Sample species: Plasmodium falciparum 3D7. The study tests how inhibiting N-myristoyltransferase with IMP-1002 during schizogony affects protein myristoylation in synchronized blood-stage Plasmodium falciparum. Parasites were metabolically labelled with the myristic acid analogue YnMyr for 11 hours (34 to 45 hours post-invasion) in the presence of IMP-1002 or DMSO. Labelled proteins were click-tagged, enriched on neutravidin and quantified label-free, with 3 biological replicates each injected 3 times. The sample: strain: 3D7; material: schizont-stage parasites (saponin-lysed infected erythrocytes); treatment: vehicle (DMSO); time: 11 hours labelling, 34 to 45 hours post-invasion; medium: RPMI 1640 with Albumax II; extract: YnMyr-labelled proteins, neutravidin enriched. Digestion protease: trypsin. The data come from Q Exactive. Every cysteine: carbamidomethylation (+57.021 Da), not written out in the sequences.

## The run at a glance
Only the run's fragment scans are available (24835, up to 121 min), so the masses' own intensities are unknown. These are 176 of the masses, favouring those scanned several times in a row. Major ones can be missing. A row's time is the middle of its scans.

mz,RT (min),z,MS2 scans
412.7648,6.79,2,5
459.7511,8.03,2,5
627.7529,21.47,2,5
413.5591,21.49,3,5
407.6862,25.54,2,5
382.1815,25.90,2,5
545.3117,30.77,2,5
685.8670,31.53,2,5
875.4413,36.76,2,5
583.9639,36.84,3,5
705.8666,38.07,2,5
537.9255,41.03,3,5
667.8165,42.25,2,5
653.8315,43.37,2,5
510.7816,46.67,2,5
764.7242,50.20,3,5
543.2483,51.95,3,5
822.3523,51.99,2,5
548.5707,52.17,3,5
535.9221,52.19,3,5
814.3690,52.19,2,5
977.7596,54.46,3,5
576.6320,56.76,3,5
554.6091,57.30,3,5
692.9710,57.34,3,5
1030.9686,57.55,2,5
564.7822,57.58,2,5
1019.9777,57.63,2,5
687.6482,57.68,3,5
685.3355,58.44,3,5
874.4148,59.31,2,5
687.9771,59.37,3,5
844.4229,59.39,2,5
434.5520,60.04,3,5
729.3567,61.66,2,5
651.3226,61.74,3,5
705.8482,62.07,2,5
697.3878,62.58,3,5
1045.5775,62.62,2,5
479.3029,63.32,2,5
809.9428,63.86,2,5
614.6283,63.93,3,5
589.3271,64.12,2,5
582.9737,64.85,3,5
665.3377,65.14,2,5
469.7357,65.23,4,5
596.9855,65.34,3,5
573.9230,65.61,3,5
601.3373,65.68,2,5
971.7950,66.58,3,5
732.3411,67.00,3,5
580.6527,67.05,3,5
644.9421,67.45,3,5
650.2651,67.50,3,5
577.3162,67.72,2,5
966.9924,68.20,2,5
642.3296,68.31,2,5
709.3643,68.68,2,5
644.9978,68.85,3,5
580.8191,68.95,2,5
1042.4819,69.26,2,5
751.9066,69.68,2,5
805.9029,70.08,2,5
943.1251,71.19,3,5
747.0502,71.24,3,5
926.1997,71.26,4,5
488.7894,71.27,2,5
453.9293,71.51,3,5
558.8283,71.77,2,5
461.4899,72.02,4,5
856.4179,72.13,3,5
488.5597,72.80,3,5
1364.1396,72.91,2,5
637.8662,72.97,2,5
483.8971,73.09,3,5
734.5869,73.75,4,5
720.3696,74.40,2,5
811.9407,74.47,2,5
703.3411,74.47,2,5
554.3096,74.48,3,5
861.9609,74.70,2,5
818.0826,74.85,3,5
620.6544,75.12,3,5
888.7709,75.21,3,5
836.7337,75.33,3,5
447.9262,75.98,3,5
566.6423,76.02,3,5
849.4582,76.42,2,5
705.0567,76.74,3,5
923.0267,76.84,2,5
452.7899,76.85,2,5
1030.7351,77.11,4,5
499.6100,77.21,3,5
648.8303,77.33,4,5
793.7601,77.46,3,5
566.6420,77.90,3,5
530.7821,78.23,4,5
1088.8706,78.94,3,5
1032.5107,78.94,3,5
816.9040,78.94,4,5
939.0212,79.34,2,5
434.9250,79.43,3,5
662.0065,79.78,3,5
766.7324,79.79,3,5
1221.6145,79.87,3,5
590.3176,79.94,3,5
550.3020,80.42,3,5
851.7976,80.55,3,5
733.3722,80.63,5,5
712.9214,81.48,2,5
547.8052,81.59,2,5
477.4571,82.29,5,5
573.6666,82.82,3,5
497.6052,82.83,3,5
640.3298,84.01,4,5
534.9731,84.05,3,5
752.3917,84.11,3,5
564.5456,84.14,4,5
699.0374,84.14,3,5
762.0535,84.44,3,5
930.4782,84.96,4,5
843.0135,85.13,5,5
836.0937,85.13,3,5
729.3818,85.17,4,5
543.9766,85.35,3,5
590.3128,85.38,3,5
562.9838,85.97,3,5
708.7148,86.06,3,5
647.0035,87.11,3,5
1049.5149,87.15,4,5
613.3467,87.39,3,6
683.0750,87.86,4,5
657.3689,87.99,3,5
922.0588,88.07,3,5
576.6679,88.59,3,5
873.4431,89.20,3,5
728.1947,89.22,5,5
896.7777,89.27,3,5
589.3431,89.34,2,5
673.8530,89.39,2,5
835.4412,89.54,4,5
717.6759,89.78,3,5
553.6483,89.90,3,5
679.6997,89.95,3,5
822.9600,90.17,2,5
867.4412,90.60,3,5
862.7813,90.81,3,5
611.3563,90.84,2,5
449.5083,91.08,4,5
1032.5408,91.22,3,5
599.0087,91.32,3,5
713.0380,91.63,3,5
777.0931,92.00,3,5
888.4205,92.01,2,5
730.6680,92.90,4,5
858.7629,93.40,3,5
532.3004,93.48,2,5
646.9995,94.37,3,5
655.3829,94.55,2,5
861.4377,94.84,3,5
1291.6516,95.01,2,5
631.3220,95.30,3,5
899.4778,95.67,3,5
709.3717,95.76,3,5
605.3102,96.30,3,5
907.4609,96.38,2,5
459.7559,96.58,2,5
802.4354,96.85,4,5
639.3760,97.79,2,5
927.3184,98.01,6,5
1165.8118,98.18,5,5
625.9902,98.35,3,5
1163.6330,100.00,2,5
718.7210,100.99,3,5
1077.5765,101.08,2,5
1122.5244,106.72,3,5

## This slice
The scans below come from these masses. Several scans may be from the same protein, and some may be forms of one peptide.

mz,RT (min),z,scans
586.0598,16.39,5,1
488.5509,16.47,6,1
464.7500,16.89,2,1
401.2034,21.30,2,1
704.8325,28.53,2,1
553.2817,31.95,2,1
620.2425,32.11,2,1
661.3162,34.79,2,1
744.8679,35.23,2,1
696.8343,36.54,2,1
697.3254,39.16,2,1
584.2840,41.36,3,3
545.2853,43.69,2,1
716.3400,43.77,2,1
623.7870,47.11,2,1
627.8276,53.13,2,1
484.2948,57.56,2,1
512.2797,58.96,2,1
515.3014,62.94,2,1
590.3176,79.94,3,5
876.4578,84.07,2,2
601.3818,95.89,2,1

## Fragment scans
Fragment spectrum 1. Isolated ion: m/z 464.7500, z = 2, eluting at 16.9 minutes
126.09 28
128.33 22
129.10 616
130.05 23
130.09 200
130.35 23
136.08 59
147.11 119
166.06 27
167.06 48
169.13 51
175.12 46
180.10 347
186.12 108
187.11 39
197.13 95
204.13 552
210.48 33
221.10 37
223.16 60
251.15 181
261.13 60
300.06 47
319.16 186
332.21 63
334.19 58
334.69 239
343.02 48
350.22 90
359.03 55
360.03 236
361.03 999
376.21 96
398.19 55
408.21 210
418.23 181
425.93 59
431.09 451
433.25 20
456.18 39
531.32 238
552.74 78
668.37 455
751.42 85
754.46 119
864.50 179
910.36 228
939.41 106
Labelled peaks:
  147.11 y1
  204.13 y2
  319.16 y3
  418.23 y4
  531.32 y5
  668.37 y6
  334.69 y6(2+)
  408.21 y7(2+)
  261.13 b2
  398.19 b3
  129.10 y1-18
  130.09 y1-17
  186.12 y2-18
  187.11 y2-17
  376.21 y7-64(2+)
  197.13 b2-64
  334.19 b3-64
  350.22 int HLV
Rank 1: IM[Oxidation]HLVDGK
Posterior probability: 99%
From: Glideosome-associated protein 40, putative (PF3D7_0515700, Q8I3V1)

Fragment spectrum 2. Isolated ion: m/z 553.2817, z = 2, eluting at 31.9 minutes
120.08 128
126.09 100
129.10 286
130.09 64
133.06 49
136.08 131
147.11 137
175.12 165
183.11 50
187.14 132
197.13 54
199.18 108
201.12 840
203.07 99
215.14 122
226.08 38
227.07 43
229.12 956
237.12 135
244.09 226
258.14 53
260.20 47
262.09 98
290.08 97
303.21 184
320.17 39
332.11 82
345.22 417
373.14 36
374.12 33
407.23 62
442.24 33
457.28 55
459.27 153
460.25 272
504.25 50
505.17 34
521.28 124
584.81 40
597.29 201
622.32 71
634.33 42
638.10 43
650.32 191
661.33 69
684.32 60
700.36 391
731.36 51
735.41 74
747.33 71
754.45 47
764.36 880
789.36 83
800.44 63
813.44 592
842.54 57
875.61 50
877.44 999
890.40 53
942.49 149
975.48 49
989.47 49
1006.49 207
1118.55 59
Labelled peaks:
  147.11 y1
  260.20 y2
  407.23 y3
  521.28 y4
  650.32 y5
  764.36 y6
  877.44 y7
  1006.49 y8
  229.12 b2
  129.10 y1-18
  130.09 y1-17
  457.28 y4-64
  504.25 y4-17
  700.36 y6-64
  747.33 y6-17
  813.44 y7-64
  942.49 y8-64
  989.47 y8-17
  201.12 a2
  226.08 int NE-18
  244.09 int NE
  262.09 int NM[Oxidation]
  505.17 int NENM[Oxidation]
Rank 1: VEINENM[Oxidation]LK
Posterior probability: 99%
From: Glideosome-associated protein 40, putative (PF3D7_0515700, Q8I3V1)

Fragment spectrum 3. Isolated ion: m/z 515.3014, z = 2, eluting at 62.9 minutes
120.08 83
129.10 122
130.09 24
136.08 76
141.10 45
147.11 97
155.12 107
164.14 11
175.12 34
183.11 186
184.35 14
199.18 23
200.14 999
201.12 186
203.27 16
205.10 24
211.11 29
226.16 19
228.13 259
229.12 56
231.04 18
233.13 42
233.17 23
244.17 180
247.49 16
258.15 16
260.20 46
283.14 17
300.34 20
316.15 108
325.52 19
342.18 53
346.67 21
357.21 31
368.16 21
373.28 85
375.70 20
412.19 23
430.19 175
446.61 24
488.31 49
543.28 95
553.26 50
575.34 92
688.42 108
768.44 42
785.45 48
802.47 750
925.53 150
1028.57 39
Labelled peaks:
  147.11 y1
  260.20 y2
  373.28 y3
  488.31 y4
  575.34 y5
  688.42 y6
  802.47 y7
  228.13 b2
  342.18 b3
  129.10 y1-18
  130.09 y1-17
  785.45 y7-17
  211.11 b2-17
  200.14 a2
  183.11 int LS-18
  201.12 int LS
  229.12 int DI
  316.15 int LSD
  430.19 int NLSD
Rank 1: NINLSDIIK
Posterior probability: 99%
From: Uncharacterized protein (PF3D7_1006500, Q8IJX6)

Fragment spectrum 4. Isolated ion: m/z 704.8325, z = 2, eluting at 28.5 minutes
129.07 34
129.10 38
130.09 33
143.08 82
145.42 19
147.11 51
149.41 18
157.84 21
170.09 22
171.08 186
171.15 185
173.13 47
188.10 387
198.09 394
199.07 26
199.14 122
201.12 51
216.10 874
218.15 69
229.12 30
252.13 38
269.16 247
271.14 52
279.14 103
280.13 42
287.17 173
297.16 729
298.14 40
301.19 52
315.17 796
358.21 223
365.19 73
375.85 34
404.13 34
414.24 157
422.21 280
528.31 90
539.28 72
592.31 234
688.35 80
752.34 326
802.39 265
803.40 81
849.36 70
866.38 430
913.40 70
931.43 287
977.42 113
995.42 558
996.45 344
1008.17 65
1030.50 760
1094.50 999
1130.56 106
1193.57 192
Labelled peaks:
  147.11 y1
  218.15 y2
  365.19 y3
  422.21 y4
  592.31 y6
  752.34 y7
  866.38 y8
  995.42 y9
  1094.50 y10
  1193.57 y11
  216.10 b2
  315.17 b3
  414.24 b4
  129.10 y1-18
  130.09 y1-17
  201.12 y2-17
  301.19 y3-64
  358.21 y4-64
  528.31 y6-64
  688.35 y7-64
  802.39 y8-64
  849.36 y8-17
  931.43 y9-64
  977.42 y9-18
  1030.50 y10-64
  198.09 b2-18
  199.07 b2-17
  297.16 b3-18
  298.14 b3-17
  188.10 a2
  287.17 a3
  171.15 int VV-28
  199.14 int VV
  229.12 int VE
Rank 1: NTVVENCGLGM[Oxidation]AK
Posterior probability: 99%
From: Chloroquine resistance transporter (CRT, Q8IBZ9)

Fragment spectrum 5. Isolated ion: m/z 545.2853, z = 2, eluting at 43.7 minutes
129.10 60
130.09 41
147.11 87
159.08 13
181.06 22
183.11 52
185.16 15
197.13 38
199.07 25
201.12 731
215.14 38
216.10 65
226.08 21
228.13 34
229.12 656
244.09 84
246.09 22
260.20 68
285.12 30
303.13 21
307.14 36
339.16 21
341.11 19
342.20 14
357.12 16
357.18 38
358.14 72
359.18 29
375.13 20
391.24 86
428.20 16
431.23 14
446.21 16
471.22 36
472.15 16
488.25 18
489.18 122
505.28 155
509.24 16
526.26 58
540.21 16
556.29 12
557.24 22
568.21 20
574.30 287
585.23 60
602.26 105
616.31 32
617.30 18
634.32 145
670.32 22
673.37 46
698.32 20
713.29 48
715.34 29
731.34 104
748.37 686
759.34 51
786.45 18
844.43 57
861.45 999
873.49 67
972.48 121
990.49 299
Relative to scan 2, this peptide measures about 15.99 Da lighter. Recurring here: that scan's b2, y1 and y2. Moved by the same mass: that scan's y3 to 391.24, y4 to 505.28, y5 to 634.32, y6 to 748.37, y7 to 861.45.
Labelled peaks:
  147.11 y1
  260.20 y2
  391.24 y3
  505.28 y4
  634.32 y5
  748.37 y6
  861.45 y7
  431.23 y7(2+)
  990.49 y8
  229.12 b2
  342.20 b3
  129.10 y1-18
  130.09 y1-17
  488.25 y4-17
  616.31 y5-18
  617.30 y5-17
  731.34 y6-17
  844.43 y7-17
  972.48 y8-18
  201.12 a2
  216.10 int NE-28
  226.08 int NE-18
  228.13 int IN
  244.09 int NE
  246.09 int NM
  339.16 int EIN-18
  357.12 int ENM-18
  357.18 int EIN
  358.14 int NEN
  359.18 int NML
  375.13 int ENM
  471.22 int INEN
  489.18 int NENM
Rank 1: VEINENMLK
Posterior probability: 99%
From: Glideosome-associated protein 40, putative (PF3D7_0515700, Q8I3V1)

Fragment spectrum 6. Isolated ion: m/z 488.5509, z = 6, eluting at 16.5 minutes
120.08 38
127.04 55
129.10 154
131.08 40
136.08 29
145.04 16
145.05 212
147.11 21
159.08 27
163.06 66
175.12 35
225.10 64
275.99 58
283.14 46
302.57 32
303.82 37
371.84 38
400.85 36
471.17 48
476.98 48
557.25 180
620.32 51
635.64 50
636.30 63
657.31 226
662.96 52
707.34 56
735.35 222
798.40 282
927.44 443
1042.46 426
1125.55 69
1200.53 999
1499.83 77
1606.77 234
Labelled peaks:
  175.12 y1
  798.40 y7
  927.44 y8
  1042.46 y9
  557.25 y10(2+)
  371.84 y10(3+)
  1200.53 y11
  400.85 y11(3+)
  657.31 y12(2+)
  735.35 y14(2+)
  1606.77 y15
  159.08 b2
  131.08 a2
  225.10 int SH
  471.17 int SHMD
Rank 1: GTSHMDSSSNQTSHGVISADEGRGEHSR
Posterior probability: 90%
From: Glideosome-associated protein 40, putative (PF3D7_0515700, Q8I3V1)

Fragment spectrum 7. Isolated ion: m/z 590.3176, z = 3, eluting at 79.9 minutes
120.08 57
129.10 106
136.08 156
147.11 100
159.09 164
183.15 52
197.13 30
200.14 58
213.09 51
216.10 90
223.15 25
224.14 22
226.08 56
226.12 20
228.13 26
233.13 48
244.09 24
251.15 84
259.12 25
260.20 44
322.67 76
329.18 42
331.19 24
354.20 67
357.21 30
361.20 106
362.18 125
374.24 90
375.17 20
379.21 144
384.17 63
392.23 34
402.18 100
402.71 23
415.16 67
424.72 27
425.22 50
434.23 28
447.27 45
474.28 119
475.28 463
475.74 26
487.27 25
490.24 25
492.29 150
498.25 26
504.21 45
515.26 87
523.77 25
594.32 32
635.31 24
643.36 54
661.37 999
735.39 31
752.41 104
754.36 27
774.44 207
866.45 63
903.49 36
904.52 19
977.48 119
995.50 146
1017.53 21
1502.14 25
Labelled peaks:
  147.11 y1
  260.20 y2
  374.24 y3
  475.28 y4
  661.37 y5
  331.19 y5(2+)
  774.44 y6
  903.49 y7
  1017.53 y8
  379.21 b3
  492.29 b4
  752.41 b6
  866.45 b7
  995.50 b8
  498.25 b8(2+)
  129.10 y1-18
  357.21 y3-17
  643.36 y5-18
  322.67 y5-17(2+)
  224.14 b2-18
  361.20 b3-18
  362.18 b3-17
  474.28 b4-18
  735.39 b6-17
  424.72 b7-18(2+)
  425.22 b7-17(2+)
  977.48 b8-18
  200.14 int NI-28
  216.10 int TN
  223.15 int LH-28
  226.08 int NE-18
  228.13 int NI
  244.09 int NE
  251.15 int LH
  329.18 int TNI
  375.17 int PYN
  384.17 int WTN-18
  402.18 int WTN
  504.21 int PYNE
  515.26 int IWTN
  136.08 imm. Y
  159.09 imm. W
Rank 1: QLHLPYNEIWTNIK
Posterior probability: 99%
From: Chloroquine resistance transporter (CRT, Q8IBZ9)

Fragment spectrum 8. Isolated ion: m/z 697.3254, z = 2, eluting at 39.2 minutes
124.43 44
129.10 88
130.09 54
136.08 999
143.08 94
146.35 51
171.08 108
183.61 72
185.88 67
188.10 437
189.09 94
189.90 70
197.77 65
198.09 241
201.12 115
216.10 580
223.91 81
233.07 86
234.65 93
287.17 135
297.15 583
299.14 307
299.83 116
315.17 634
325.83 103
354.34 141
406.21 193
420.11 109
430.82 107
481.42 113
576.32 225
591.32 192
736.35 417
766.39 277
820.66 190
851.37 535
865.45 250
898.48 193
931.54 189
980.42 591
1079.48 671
Compared with scan 4, the neutral mass is about 15.01 Da lighter. Recurring here: that scan's b2 and b3. Moved by the same mass: that scan's y8 to 851.37, y9 to 980.42, y10 to 1079.48.
Labelled peaks:
  406.21 y4
  576.32 y6
  736.35 y7
  851.37 y8
  980.42 y9
  1079.48 y10
  216.10 b2
  315.17 b3
  129.10 y1-18
  130.09 y1-17
  201.12 y2-17
  198.09 b2-18
  297.15 b3-18
  188.10 a2
  287.17 a3
Rank 1: NTVVEN[Deamidated]CGLGMAK
Posterior probability: 99%
From: Chloroquine resistance transporter (CRT, Q8IBZ9)

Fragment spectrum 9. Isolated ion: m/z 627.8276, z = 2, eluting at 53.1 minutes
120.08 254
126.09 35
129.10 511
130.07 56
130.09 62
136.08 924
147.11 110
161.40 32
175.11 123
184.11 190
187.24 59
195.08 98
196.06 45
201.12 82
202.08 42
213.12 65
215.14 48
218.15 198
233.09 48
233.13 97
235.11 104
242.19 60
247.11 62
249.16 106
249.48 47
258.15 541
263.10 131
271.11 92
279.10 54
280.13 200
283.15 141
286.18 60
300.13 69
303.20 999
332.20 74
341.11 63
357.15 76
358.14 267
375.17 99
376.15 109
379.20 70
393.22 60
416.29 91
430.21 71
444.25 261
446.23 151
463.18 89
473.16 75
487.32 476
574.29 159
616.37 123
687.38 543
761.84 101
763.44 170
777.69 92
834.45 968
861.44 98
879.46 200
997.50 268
Labelled peaks:
  147.11 y1
  218.15 y2
  332.20 y3
  446.23 y4
  574.29 y5
  687.38 y6
  834.45 y7
  997.50 y8
  258.15 b3
  129.10 y1-18
  130.09 y1-17
  201.12 y2-17
  300.13 int NNA
  357.15 int QNN
  120.08 imm. F
  136.08 imm. Y
Rank 1: SGLYFLQNNAK
Posterior probability: 99%
From: Selenide water dikinase, putative (PF3D7_0910400, Q8I348)

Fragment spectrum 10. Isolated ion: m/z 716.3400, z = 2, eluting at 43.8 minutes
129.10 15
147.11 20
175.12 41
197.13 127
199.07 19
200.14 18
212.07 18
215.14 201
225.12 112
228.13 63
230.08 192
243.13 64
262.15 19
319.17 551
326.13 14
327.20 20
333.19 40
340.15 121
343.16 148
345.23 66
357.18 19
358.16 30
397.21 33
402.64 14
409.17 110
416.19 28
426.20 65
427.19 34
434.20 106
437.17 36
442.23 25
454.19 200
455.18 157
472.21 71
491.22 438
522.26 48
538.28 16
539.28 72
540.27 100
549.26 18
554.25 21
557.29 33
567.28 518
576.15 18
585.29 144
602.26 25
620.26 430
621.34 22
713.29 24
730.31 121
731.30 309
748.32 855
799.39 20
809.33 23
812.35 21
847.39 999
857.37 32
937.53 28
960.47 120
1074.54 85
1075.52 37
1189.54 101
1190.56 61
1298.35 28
Labelled peaks:
  175.12 y1
  262.15 y2
  319.17 y3
  434.20 y4
  491.22 y5
  620.26 y6
  748.32 y7
  847.39 y8
  960.47 y9
  1189.54 y11
  243.13 b2
  358.16 b3
  472.21 b4
  585.29 b5
  416.19 y4-18
  602.26 y6-18
  730.31 y7-18
  731.30 y7-17
  225.12 b2-18
  340.15 b3-18
  454.19 b4-18
  455.18 b4-17
  567.28 b5-18
  215.14 a2
  557.29 a5
  200.14 int NL-28
  228.13 int NL
  230.08 int DN
  327.20 int NLV
  343.16 int LDN
  357.18 int VQE
  442.23 int DNLV
Rank 1: ELDNLVQEGN[Deamidated]GSR
Posterior probability: 99%
From: Chloroquine resistance transporter (CRT, Q8IBZ9)

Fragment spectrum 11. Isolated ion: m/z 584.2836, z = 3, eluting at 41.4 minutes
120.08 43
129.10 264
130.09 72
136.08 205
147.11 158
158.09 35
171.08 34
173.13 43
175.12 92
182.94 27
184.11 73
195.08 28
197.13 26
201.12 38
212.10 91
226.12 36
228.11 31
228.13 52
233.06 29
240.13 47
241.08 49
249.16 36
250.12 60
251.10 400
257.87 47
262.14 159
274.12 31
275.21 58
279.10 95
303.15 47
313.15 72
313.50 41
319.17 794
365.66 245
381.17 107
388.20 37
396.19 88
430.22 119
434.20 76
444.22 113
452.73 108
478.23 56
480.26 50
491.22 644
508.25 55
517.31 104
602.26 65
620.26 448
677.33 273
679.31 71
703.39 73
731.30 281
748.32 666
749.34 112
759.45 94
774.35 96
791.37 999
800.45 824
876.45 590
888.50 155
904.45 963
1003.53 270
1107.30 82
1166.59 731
Relative to scan 10, this peptide measures about 319.16 Da heavier. Recurring here: scan 10's y1, y3, y4, y5, y6 and y7. Shifted by that mass: that scan's b3 to 677.33 (b5 here), b4 to 791.37 (b6 here), b5 to 904.45 (b7 here).
Labelled peaks:
  175.12 y1
  319.17 y3
  434.20 y4
  491.22 y5
  620.26 y6
  748.32 y7
  677.33 b5
  791.37 b6
  396.19 b6(2+)
  904.45 b7
  452.73 b7(2+)
  1003.53 b8
  158.09 y1-17
  602.26 y6-18
  731.30 y7-17
  365.66 y7-18(2+)
  303.15 b2-17
  774.35 b6-17
  444.22 b7-17(2+)
  876.45 a7
  228.13 int NL
  136.08 imm. Y
Rank 1: YRELDNLVQEGN[Deamidated]GSR
Posterior probability: 99%
From: Chloroquine resistance transporter (CRT, Q8IBZ9)

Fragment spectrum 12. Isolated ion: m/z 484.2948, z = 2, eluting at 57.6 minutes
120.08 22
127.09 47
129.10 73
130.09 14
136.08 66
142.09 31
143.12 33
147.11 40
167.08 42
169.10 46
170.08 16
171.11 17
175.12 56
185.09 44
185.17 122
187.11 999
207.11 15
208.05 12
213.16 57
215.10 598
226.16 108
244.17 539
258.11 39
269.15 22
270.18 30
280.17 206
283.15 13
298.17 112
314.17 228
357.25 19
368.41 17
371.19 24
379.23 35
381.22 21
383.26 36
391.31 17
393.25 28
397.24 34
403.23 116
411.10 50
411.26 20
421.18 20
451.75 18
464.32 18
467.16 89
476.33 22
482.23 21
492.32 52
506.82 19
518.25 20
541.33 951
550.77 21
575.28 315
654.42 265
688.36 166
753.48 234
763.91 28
Labelled peaks:
  147.11 y1
  244.17 y2
  357.25 y3
  541.33 y5
  654.42 y6
  753.48 y7
  215.10 b2
  314.17 b3
  129.10 y1-18
  130.09 y1-17
  226.16 y2-18
  187.11 a2
  167.08 int PS-18
  185.09 int PS
  185.17 int VI-28
  213.16 int VI
  280.17 int IPS-18
  298.17 int IPS
  397.24 int VIPS
  411.26 int IPSI
Rank 1: DVVIPSIPK
Posterior probability: 99%
From: Aminopeptidase P (APP, A0A144A2H0)

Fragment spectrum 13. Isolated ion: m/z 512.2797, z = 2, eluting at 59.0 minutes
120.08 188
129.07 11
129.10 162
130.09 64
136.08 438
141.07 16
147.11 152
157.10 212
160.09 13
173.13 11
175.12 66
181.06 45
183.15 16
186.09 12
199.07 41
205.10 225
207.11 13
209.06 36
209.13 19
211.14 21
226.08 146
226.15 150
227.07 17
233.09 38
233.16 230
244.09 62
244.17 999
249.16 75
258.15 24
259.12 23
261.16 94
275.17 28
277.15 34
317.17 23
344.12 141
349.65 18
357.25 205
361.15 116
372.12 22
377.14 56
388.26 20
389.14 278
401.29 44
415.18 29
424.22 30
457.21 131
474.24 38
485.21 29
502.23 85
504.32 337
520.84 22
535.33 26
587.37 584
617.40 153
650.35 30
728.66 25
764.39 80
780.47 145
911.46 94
Labelled peaks:
  147.11 y1
  244.17 y2
  357.25 y3
  504.32 y4
  617.40 y5
  780.47 y6
  244.09 b2
  129.10 y1-18
  130.09 y1-17
  226.15 y2-18
  226.08 b2-18
  227.07 b2-17
  389.14 b3-18
  502.23 b4-18
  183.15 int LP-28
  211.14 int LP
  249.16 int YL-28
  277.15 int YL
  424.22 int YLF
  136.08 imm. Y
Rank 1: ENYLFLPK
Posterior probability: 99%
From: Selenide water dikinase, putative (PF3D7_0910400, Q8I348)
Likely co-fragmented peptide: IFNDFLQK, charge 2, m/z 512.78; its peaks: b2 261.16, y2 275.17, y3 388.26, y5 650.35, y6 764.39, y7 911.46

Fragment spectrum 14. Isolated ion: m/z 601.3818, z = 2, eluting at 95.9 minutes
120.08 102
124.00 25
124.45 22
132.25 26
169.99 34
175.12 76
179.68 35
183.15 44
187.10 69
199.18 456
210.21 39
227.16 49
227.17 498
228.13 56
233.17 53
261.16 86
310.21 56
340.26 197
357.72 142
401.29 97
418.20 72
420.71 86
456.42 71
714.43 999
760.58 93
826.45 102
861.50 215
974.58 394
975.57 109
Labelled peaks:
  175.12 y1
  714.43 y6
  357.72 y6(2+)
  861.50 y7
  974.58 y8
  227.17 b2
  340.26 b3
  199.18 a2
  233.17 int LF-28
  261.16 int LF
  310.21 int PIV
  120.08 imm. F
Rank 1: LLLFPIVVMR picked at isotope +1
Posterior probability: 80%
From: Phospholipid/glycerol acyltransferase domain-containing protein (PF3D7_1447700, Q8IKZ8), if the peptide is right

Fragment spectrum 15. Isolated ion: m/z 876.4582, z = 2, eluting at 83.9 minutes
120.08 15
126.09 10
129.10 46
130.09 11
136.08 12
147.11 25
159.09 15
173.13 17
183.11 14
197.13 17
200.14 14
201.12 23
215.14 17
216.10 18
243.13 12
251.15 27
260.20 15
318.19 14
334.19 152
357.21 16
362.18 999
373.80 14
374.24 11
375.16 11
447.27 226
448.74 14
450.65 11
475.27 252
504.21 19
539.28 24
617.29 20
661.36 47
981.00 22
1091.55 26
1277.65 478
Against scan 7, the neutral mass is about 17.03 Da lighter. Recurring here: that scan's y1, y2, y3 and y5. Moved by the same mass: that scan's b3 to 362.18, b4 to 475.27.
Labelled peaks:
  147.11 y1
  260.20 y2
  374.24 y3
  661.36 y5
  362.18 b3
  475.27 b4
  1091.55 b9
  129.10 y1-18
  130.09 y1-17
  357.21 y3-17
  197.13 a2
  334.19 a3
  447.27 a4
  215.14 int EI-28
  216.10 int TN
  243.13 int EI
  251.15 int LH
  504.21 int PYNE
  617.29 int PYNEI
  136.08 imm. Y
  159.09 imm. W
Rank 1: [Gln->pyro-Glu]-QLHLPYNEIWTNIK
Posterior probability: 99%
From: Chloroquine resistance transporter (CRT, Q8IBZ9)

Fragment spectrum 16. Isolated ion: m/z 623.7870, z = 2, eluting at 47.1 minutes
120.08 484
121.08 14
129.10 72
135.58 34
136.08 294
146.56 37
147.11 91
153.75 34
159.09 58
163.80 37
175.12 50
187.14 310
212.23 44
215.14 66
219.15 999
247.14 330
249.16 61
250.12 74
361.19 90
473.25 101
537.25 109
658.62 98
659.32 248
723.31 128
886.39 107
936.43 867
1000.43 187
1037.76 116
Labelled peaks:
  175.12 y1
  537.25 y4
  723.31 y5
  886.39 y6
  1000.43 y7
  247.14 b2
  361.19 b3
  936.43 y7-64
  219.15 a2
  136.08 imm. Y
  159.09 imm. W
Rank 1: FVNYWNM[Oxidation]TR
Posterior probability: 99%
From: Phospholipid/glycerol acyltransferase domain-containing protein (PF3D7_1447700, Q8IKZ8)

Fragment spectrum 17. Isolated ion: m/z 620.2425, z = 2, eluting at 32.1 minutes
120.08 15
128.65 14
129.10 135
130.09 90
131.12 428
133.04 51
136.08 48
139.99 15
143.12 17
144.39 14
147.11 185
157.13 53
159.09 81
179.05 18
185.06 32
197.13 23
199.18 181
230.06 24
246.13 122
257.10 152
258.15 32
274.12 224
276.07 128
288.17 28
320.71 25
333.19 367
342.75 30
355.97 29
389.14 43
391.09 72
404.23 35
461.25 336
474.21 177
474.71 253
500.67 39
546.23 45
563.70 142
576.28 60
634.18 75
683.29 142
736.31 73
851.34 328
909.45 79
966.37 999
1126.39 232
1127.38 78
Labelled peaks:
  147.11 y1
  333.19 y2
  404.23 y3
  461.25 y4
  576.28 y5
  736.31 y6
  851.34 y7
  966.37 y8
  1126.39 y9
  563.70 y9(2+)
  274.12 b2
  389.14 b3
  129.10 y1-18
  130.09 y1-17
  246.13 a2
  276.07 int CD
  391.09 int CDD
  133.04 imm. C(cam)
  159.09 imm. W
Rank 1: LCDDCDGAWK
Posterior probability: 99%
From: Chloroquine resistance transporter (CRT, Q8IBZ9)

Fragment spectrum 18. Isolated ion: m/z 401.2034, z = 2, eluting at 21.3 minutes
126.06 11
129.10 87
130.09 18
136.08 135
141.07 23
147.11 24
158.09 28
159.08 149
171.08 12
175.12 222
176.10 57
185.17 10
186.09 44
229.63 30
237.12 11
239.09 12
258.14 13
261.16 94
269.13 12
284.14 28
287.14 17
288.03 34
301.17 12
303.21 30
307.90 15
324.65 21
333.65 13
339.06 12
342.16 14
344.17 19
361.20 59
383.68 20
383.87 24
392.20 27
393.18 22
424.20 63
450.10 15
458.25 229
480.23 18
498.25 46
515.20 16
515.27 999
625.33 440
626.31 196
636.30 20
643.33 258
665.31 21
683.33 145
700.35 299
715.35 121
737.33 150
Labelled peaks:
  175.12 y1
  361.20 y2
  458.25 y3
  515.27 y4
  258.14 y4(2+)
  643.33 y5
  700.35 y6
  159.08 b2
  287.14 b3
  158.09 y1-17
  344.17 y2-17
  498.25 y4-17
  626.31 y5-17
  683.33 y6-17
  342.16 y6-17(2+)
  141.07 b2-18
  269.13 b3-18
  392.20 precursor-18(2+)
  186.09 int GQ
  284.14 int PW
Rank 1: TGQGPWR
Posterior probability: 99%
From: Glideosome-associated protein 40, putative (PF3D7_0515700, Q8I3V1)

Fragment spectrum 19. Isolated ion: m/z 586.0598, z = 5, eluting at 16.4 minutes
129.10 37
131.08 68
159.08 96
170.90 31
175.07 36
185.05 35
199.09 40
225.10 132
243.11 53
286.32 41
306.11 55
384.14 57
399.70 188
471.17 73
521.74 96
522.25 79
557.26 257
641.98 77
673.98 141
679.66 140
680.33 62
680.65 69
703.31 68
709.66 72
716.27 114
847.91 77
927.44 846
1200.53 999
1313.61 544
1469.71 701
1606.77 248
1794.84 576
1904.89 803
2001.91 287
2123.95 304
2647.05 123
The same neutral mass as scan 6, in a different charge state and at about the same time. Recurring here: scan 6's b2, y8, y10(2+), y11 and y15.
Labelled peaks:
  399.70 y7(2+)
  927.44 y8
  521.74 y9(2+)
  557.26 y10(2+)
  1200.53 y11
  1313.61 y12
  1469.71 y14
  1606.77 y15
  1794.84 y17
  679.66 y19(3+)
  2123.95 y20
  159.08 b2
  716.27 b7
  1904.89 y18-18
  306.11 b6-18(2+)
  131.08 a2
  175.07 int SS
  225.10 int SH
  243.11 int NQ
  384.14 int HMD
  471.17 int SHMD
Rank 1: GTSHMDSSSNQTSHGVISADEGRGEHSR
Posterior probability: 90%
From: Glideosome-associated protein 40, putative (PF3D7_0515700, Q8I3V1)

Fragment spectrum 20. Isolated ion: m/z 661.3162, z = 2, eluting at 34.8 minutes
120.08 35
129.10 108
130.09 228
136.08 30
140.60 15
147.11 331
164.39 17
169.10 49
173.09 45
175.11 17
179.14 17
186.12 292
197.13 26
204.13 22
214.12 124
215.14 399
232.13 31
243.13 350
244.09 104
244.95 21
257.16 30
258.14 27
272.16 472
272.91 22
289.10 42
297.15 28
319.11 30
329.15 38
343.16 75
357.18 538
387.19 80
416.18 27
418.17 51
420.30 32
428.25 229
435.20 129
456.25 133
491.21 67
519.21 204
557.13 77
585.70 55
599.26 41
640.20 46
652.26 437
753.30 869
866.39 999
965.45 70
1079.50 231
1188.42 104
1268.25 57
Labelled peaks:
  147.11 y1
  435.20 y3
  652.26 y5
  753.30 y6
  866.39 y7
  965.45 y8
  1079.50 y9
  243.13 b2
  357.18 b3
  456.25 b4
  129.10 y1-18
  130.09 y1-17
  257.16 y2-18
  258.14 y2-17
  418.17 y3-17
  215.14 a2
  428.25 a4
  186.12 int NV-28
  214.12 int NV
  244.09 int EN
  272.16 int LTG
  289.10 int CQ
  319.11 int TGC
  343.16 int ENV
Rank 1: LENVLTGCCQK
Posterior probability: 99%
From: Selenide water dikinase, putative (PF3D7_0910400, Q8I348)

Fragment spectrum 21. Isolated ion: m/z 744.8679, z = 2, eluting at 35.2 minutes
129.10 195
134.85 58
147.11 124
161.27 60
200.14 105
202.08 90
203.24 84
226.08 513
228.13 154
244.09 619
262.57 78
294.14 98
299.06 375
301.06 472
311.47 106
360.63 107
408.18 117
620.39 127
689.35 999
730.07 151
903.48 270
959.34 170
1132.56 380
Labelled peaks:
  147.11 y1
  689.35 y6
  903.48 y8
  1132.56 y10
  244.09 b2
  129.10 y1-18
  226.08 b2-18
  200.14 int NI-28
  202.08 int SN
  228.13 int NI
Rank 1: ENINDTISNNNIK
Posterior probability: 90%
From: Selenide water dikinase, putative (PF3D7_0910400, Q8I348)

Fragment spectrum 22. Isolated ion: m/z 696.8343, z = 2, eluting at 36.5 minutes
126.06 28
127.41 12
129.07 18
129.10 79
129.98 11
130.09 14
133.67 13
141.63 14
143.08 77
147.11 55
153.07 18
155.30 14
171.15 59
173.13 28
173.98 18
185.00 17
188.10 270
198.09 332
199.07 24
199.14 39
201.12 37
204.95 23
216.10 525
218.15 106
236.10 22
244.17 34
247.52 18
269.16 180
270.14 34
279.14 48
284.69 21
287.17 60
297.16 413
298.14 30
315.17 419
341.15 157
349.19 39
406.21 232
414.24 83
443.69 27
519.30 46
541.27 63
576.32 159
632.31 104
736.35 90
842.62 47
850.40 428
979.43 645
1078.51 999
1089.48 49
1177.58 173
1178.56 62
Relative to scan 8, this peptide measures about 0.98 Da lighter. Recurring here: that scan's b2, b3, y4, y6 and y7. Shifted by that mass: scan 8's y8 to 850.40, y9 to 979.43, y10 to 1078.51.
Labelled peaks:
  147.11 y1
  218.15 y2
  349.19 y3
  406.21 y4
  519.30 y5
  576.32 y6
  736.35 y7
  850.40 y8
  979.43 y9
  1078.51 y10
  1177.58 y11
  216.10 b2
  315.17 b3
  414.24 b4
  129.10 y1-18
  130.09 y1-17
  201.12 y2-17
  198.09 b2-18
  199.07 b2-17
  297.16 b3-18
  298.14 b3-17
  188.10 a2
  287.17 a3
  171.15 int VV-28
  199.14 int VV
Rank 1: NTVVENCGLGMAK
Posterior probability: 99%
From: Chloroquine resistance transporter (CRT, Q8IBZ9)

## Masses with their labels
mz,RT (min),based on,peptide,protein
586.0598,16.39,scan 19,GTSHMDSSSNQTSHGVISADEGRGEHSR,"Glideosome-associated protein 40, putative (Q8I3V1)"
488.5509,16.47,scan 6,GTSHMDSSSNQTSHGVISADEGRGEHSR,"Glideosome-associated protein 40, putative (Q8I3V1)"
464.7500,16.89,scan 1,IM[Oxidation]HLVDGK,"Glideosome-associated protein 40, putative (Q8I3V1)"
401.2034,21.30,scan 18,TGQGPWR,"Glideosome-associated protein 40, putative (Q8I3V1)"
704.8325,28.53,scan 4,NTVVENCGLGM[Oxidation]AK,CRT
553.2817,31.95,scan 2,VEINENM[Oxidation]LK,"Glideosome-associated protein 40, putative (Q8I3V1)"
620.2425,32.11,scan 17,LCDDCDGAWK,CRT
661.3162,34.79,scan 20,LENVLTGCCQK,"Selenide water dikinase, putative (Q8I348)"
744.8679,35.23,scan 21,ENINDTISNNNIK,"Selenide water dikinase, putative (Q8I348)"
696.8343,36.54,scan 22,NTVVENCGLGMAK,CRT
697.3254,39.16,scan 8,NTVVEN[Deamidated]CGLGMAK,CRT
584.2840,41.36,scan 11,YRELDNLVQEGN[Deamidated]GSR,CRT
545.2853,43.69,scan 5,VEINENMLK,"Glideosome-associated protein 40, putative (Q8I3V1)"
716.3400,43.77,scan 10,ELDNLVQEGN[Deamidated]GSR,CRT
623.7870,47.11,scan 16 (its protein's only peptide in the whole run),FVNYWNM[Oxidation]TR,Phospholipid/glycerol acyltransferase domain-containing protein (Q8IKZ8) (rests on one peptide)
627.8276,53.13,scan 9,SGLYFLQNNAK,"Selenide water dikinase, putative (Q8I348)"
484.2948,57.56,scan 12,DVVIPSIPK,APP
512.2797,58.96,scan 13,ENYLFLPK,"Selenide water dikinase, putative (Q8I348)"
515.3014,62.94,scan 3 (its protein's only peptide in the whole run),NINLSDIIK,Uncharacterized protein (Q8IJX6) (rests on one peptide)
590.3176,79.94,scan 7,QLHLPYNEIWTNIK,CRT
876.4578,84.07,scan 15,[Gln->pyro-Glu]-QLHLPYNEIWTNIK,CRT
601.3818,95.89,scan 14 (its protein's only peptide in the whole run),LLLFPIVVMR picked at isotope +1 (uncertain),"Phospholipid/glycerol acyltransferase domain-containing protein (Q8IKZ8), if the peptide is right (rests on one peptide)"

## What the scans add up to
- Scans 1, 2, 5, 6, 18 and 19: 4 peptides of Glideosome-associated protein 40, putative (PF3D7_0515700, Q8I3V1). These scans cover residues 86-94, 197-204, 273-279 and 403-430 of its 456 residues.
- Scans 4, 7, 8, 10, 11, 15, 17 and 22: 5 peptides of Chloroquine resistance transporter (CRT, Q8IBZ9). These scans cover residues 20-34, 271-284 and 295-317 of its 424 residues.
- Scans 9, 13, 20 and 21: 4 peptides of Selenide water dikinase, putative (PF3D7_0910400, Q8I348). These scans cover residues 316-328, 815-825, 927-934 and 984-994 of its 1193 residues.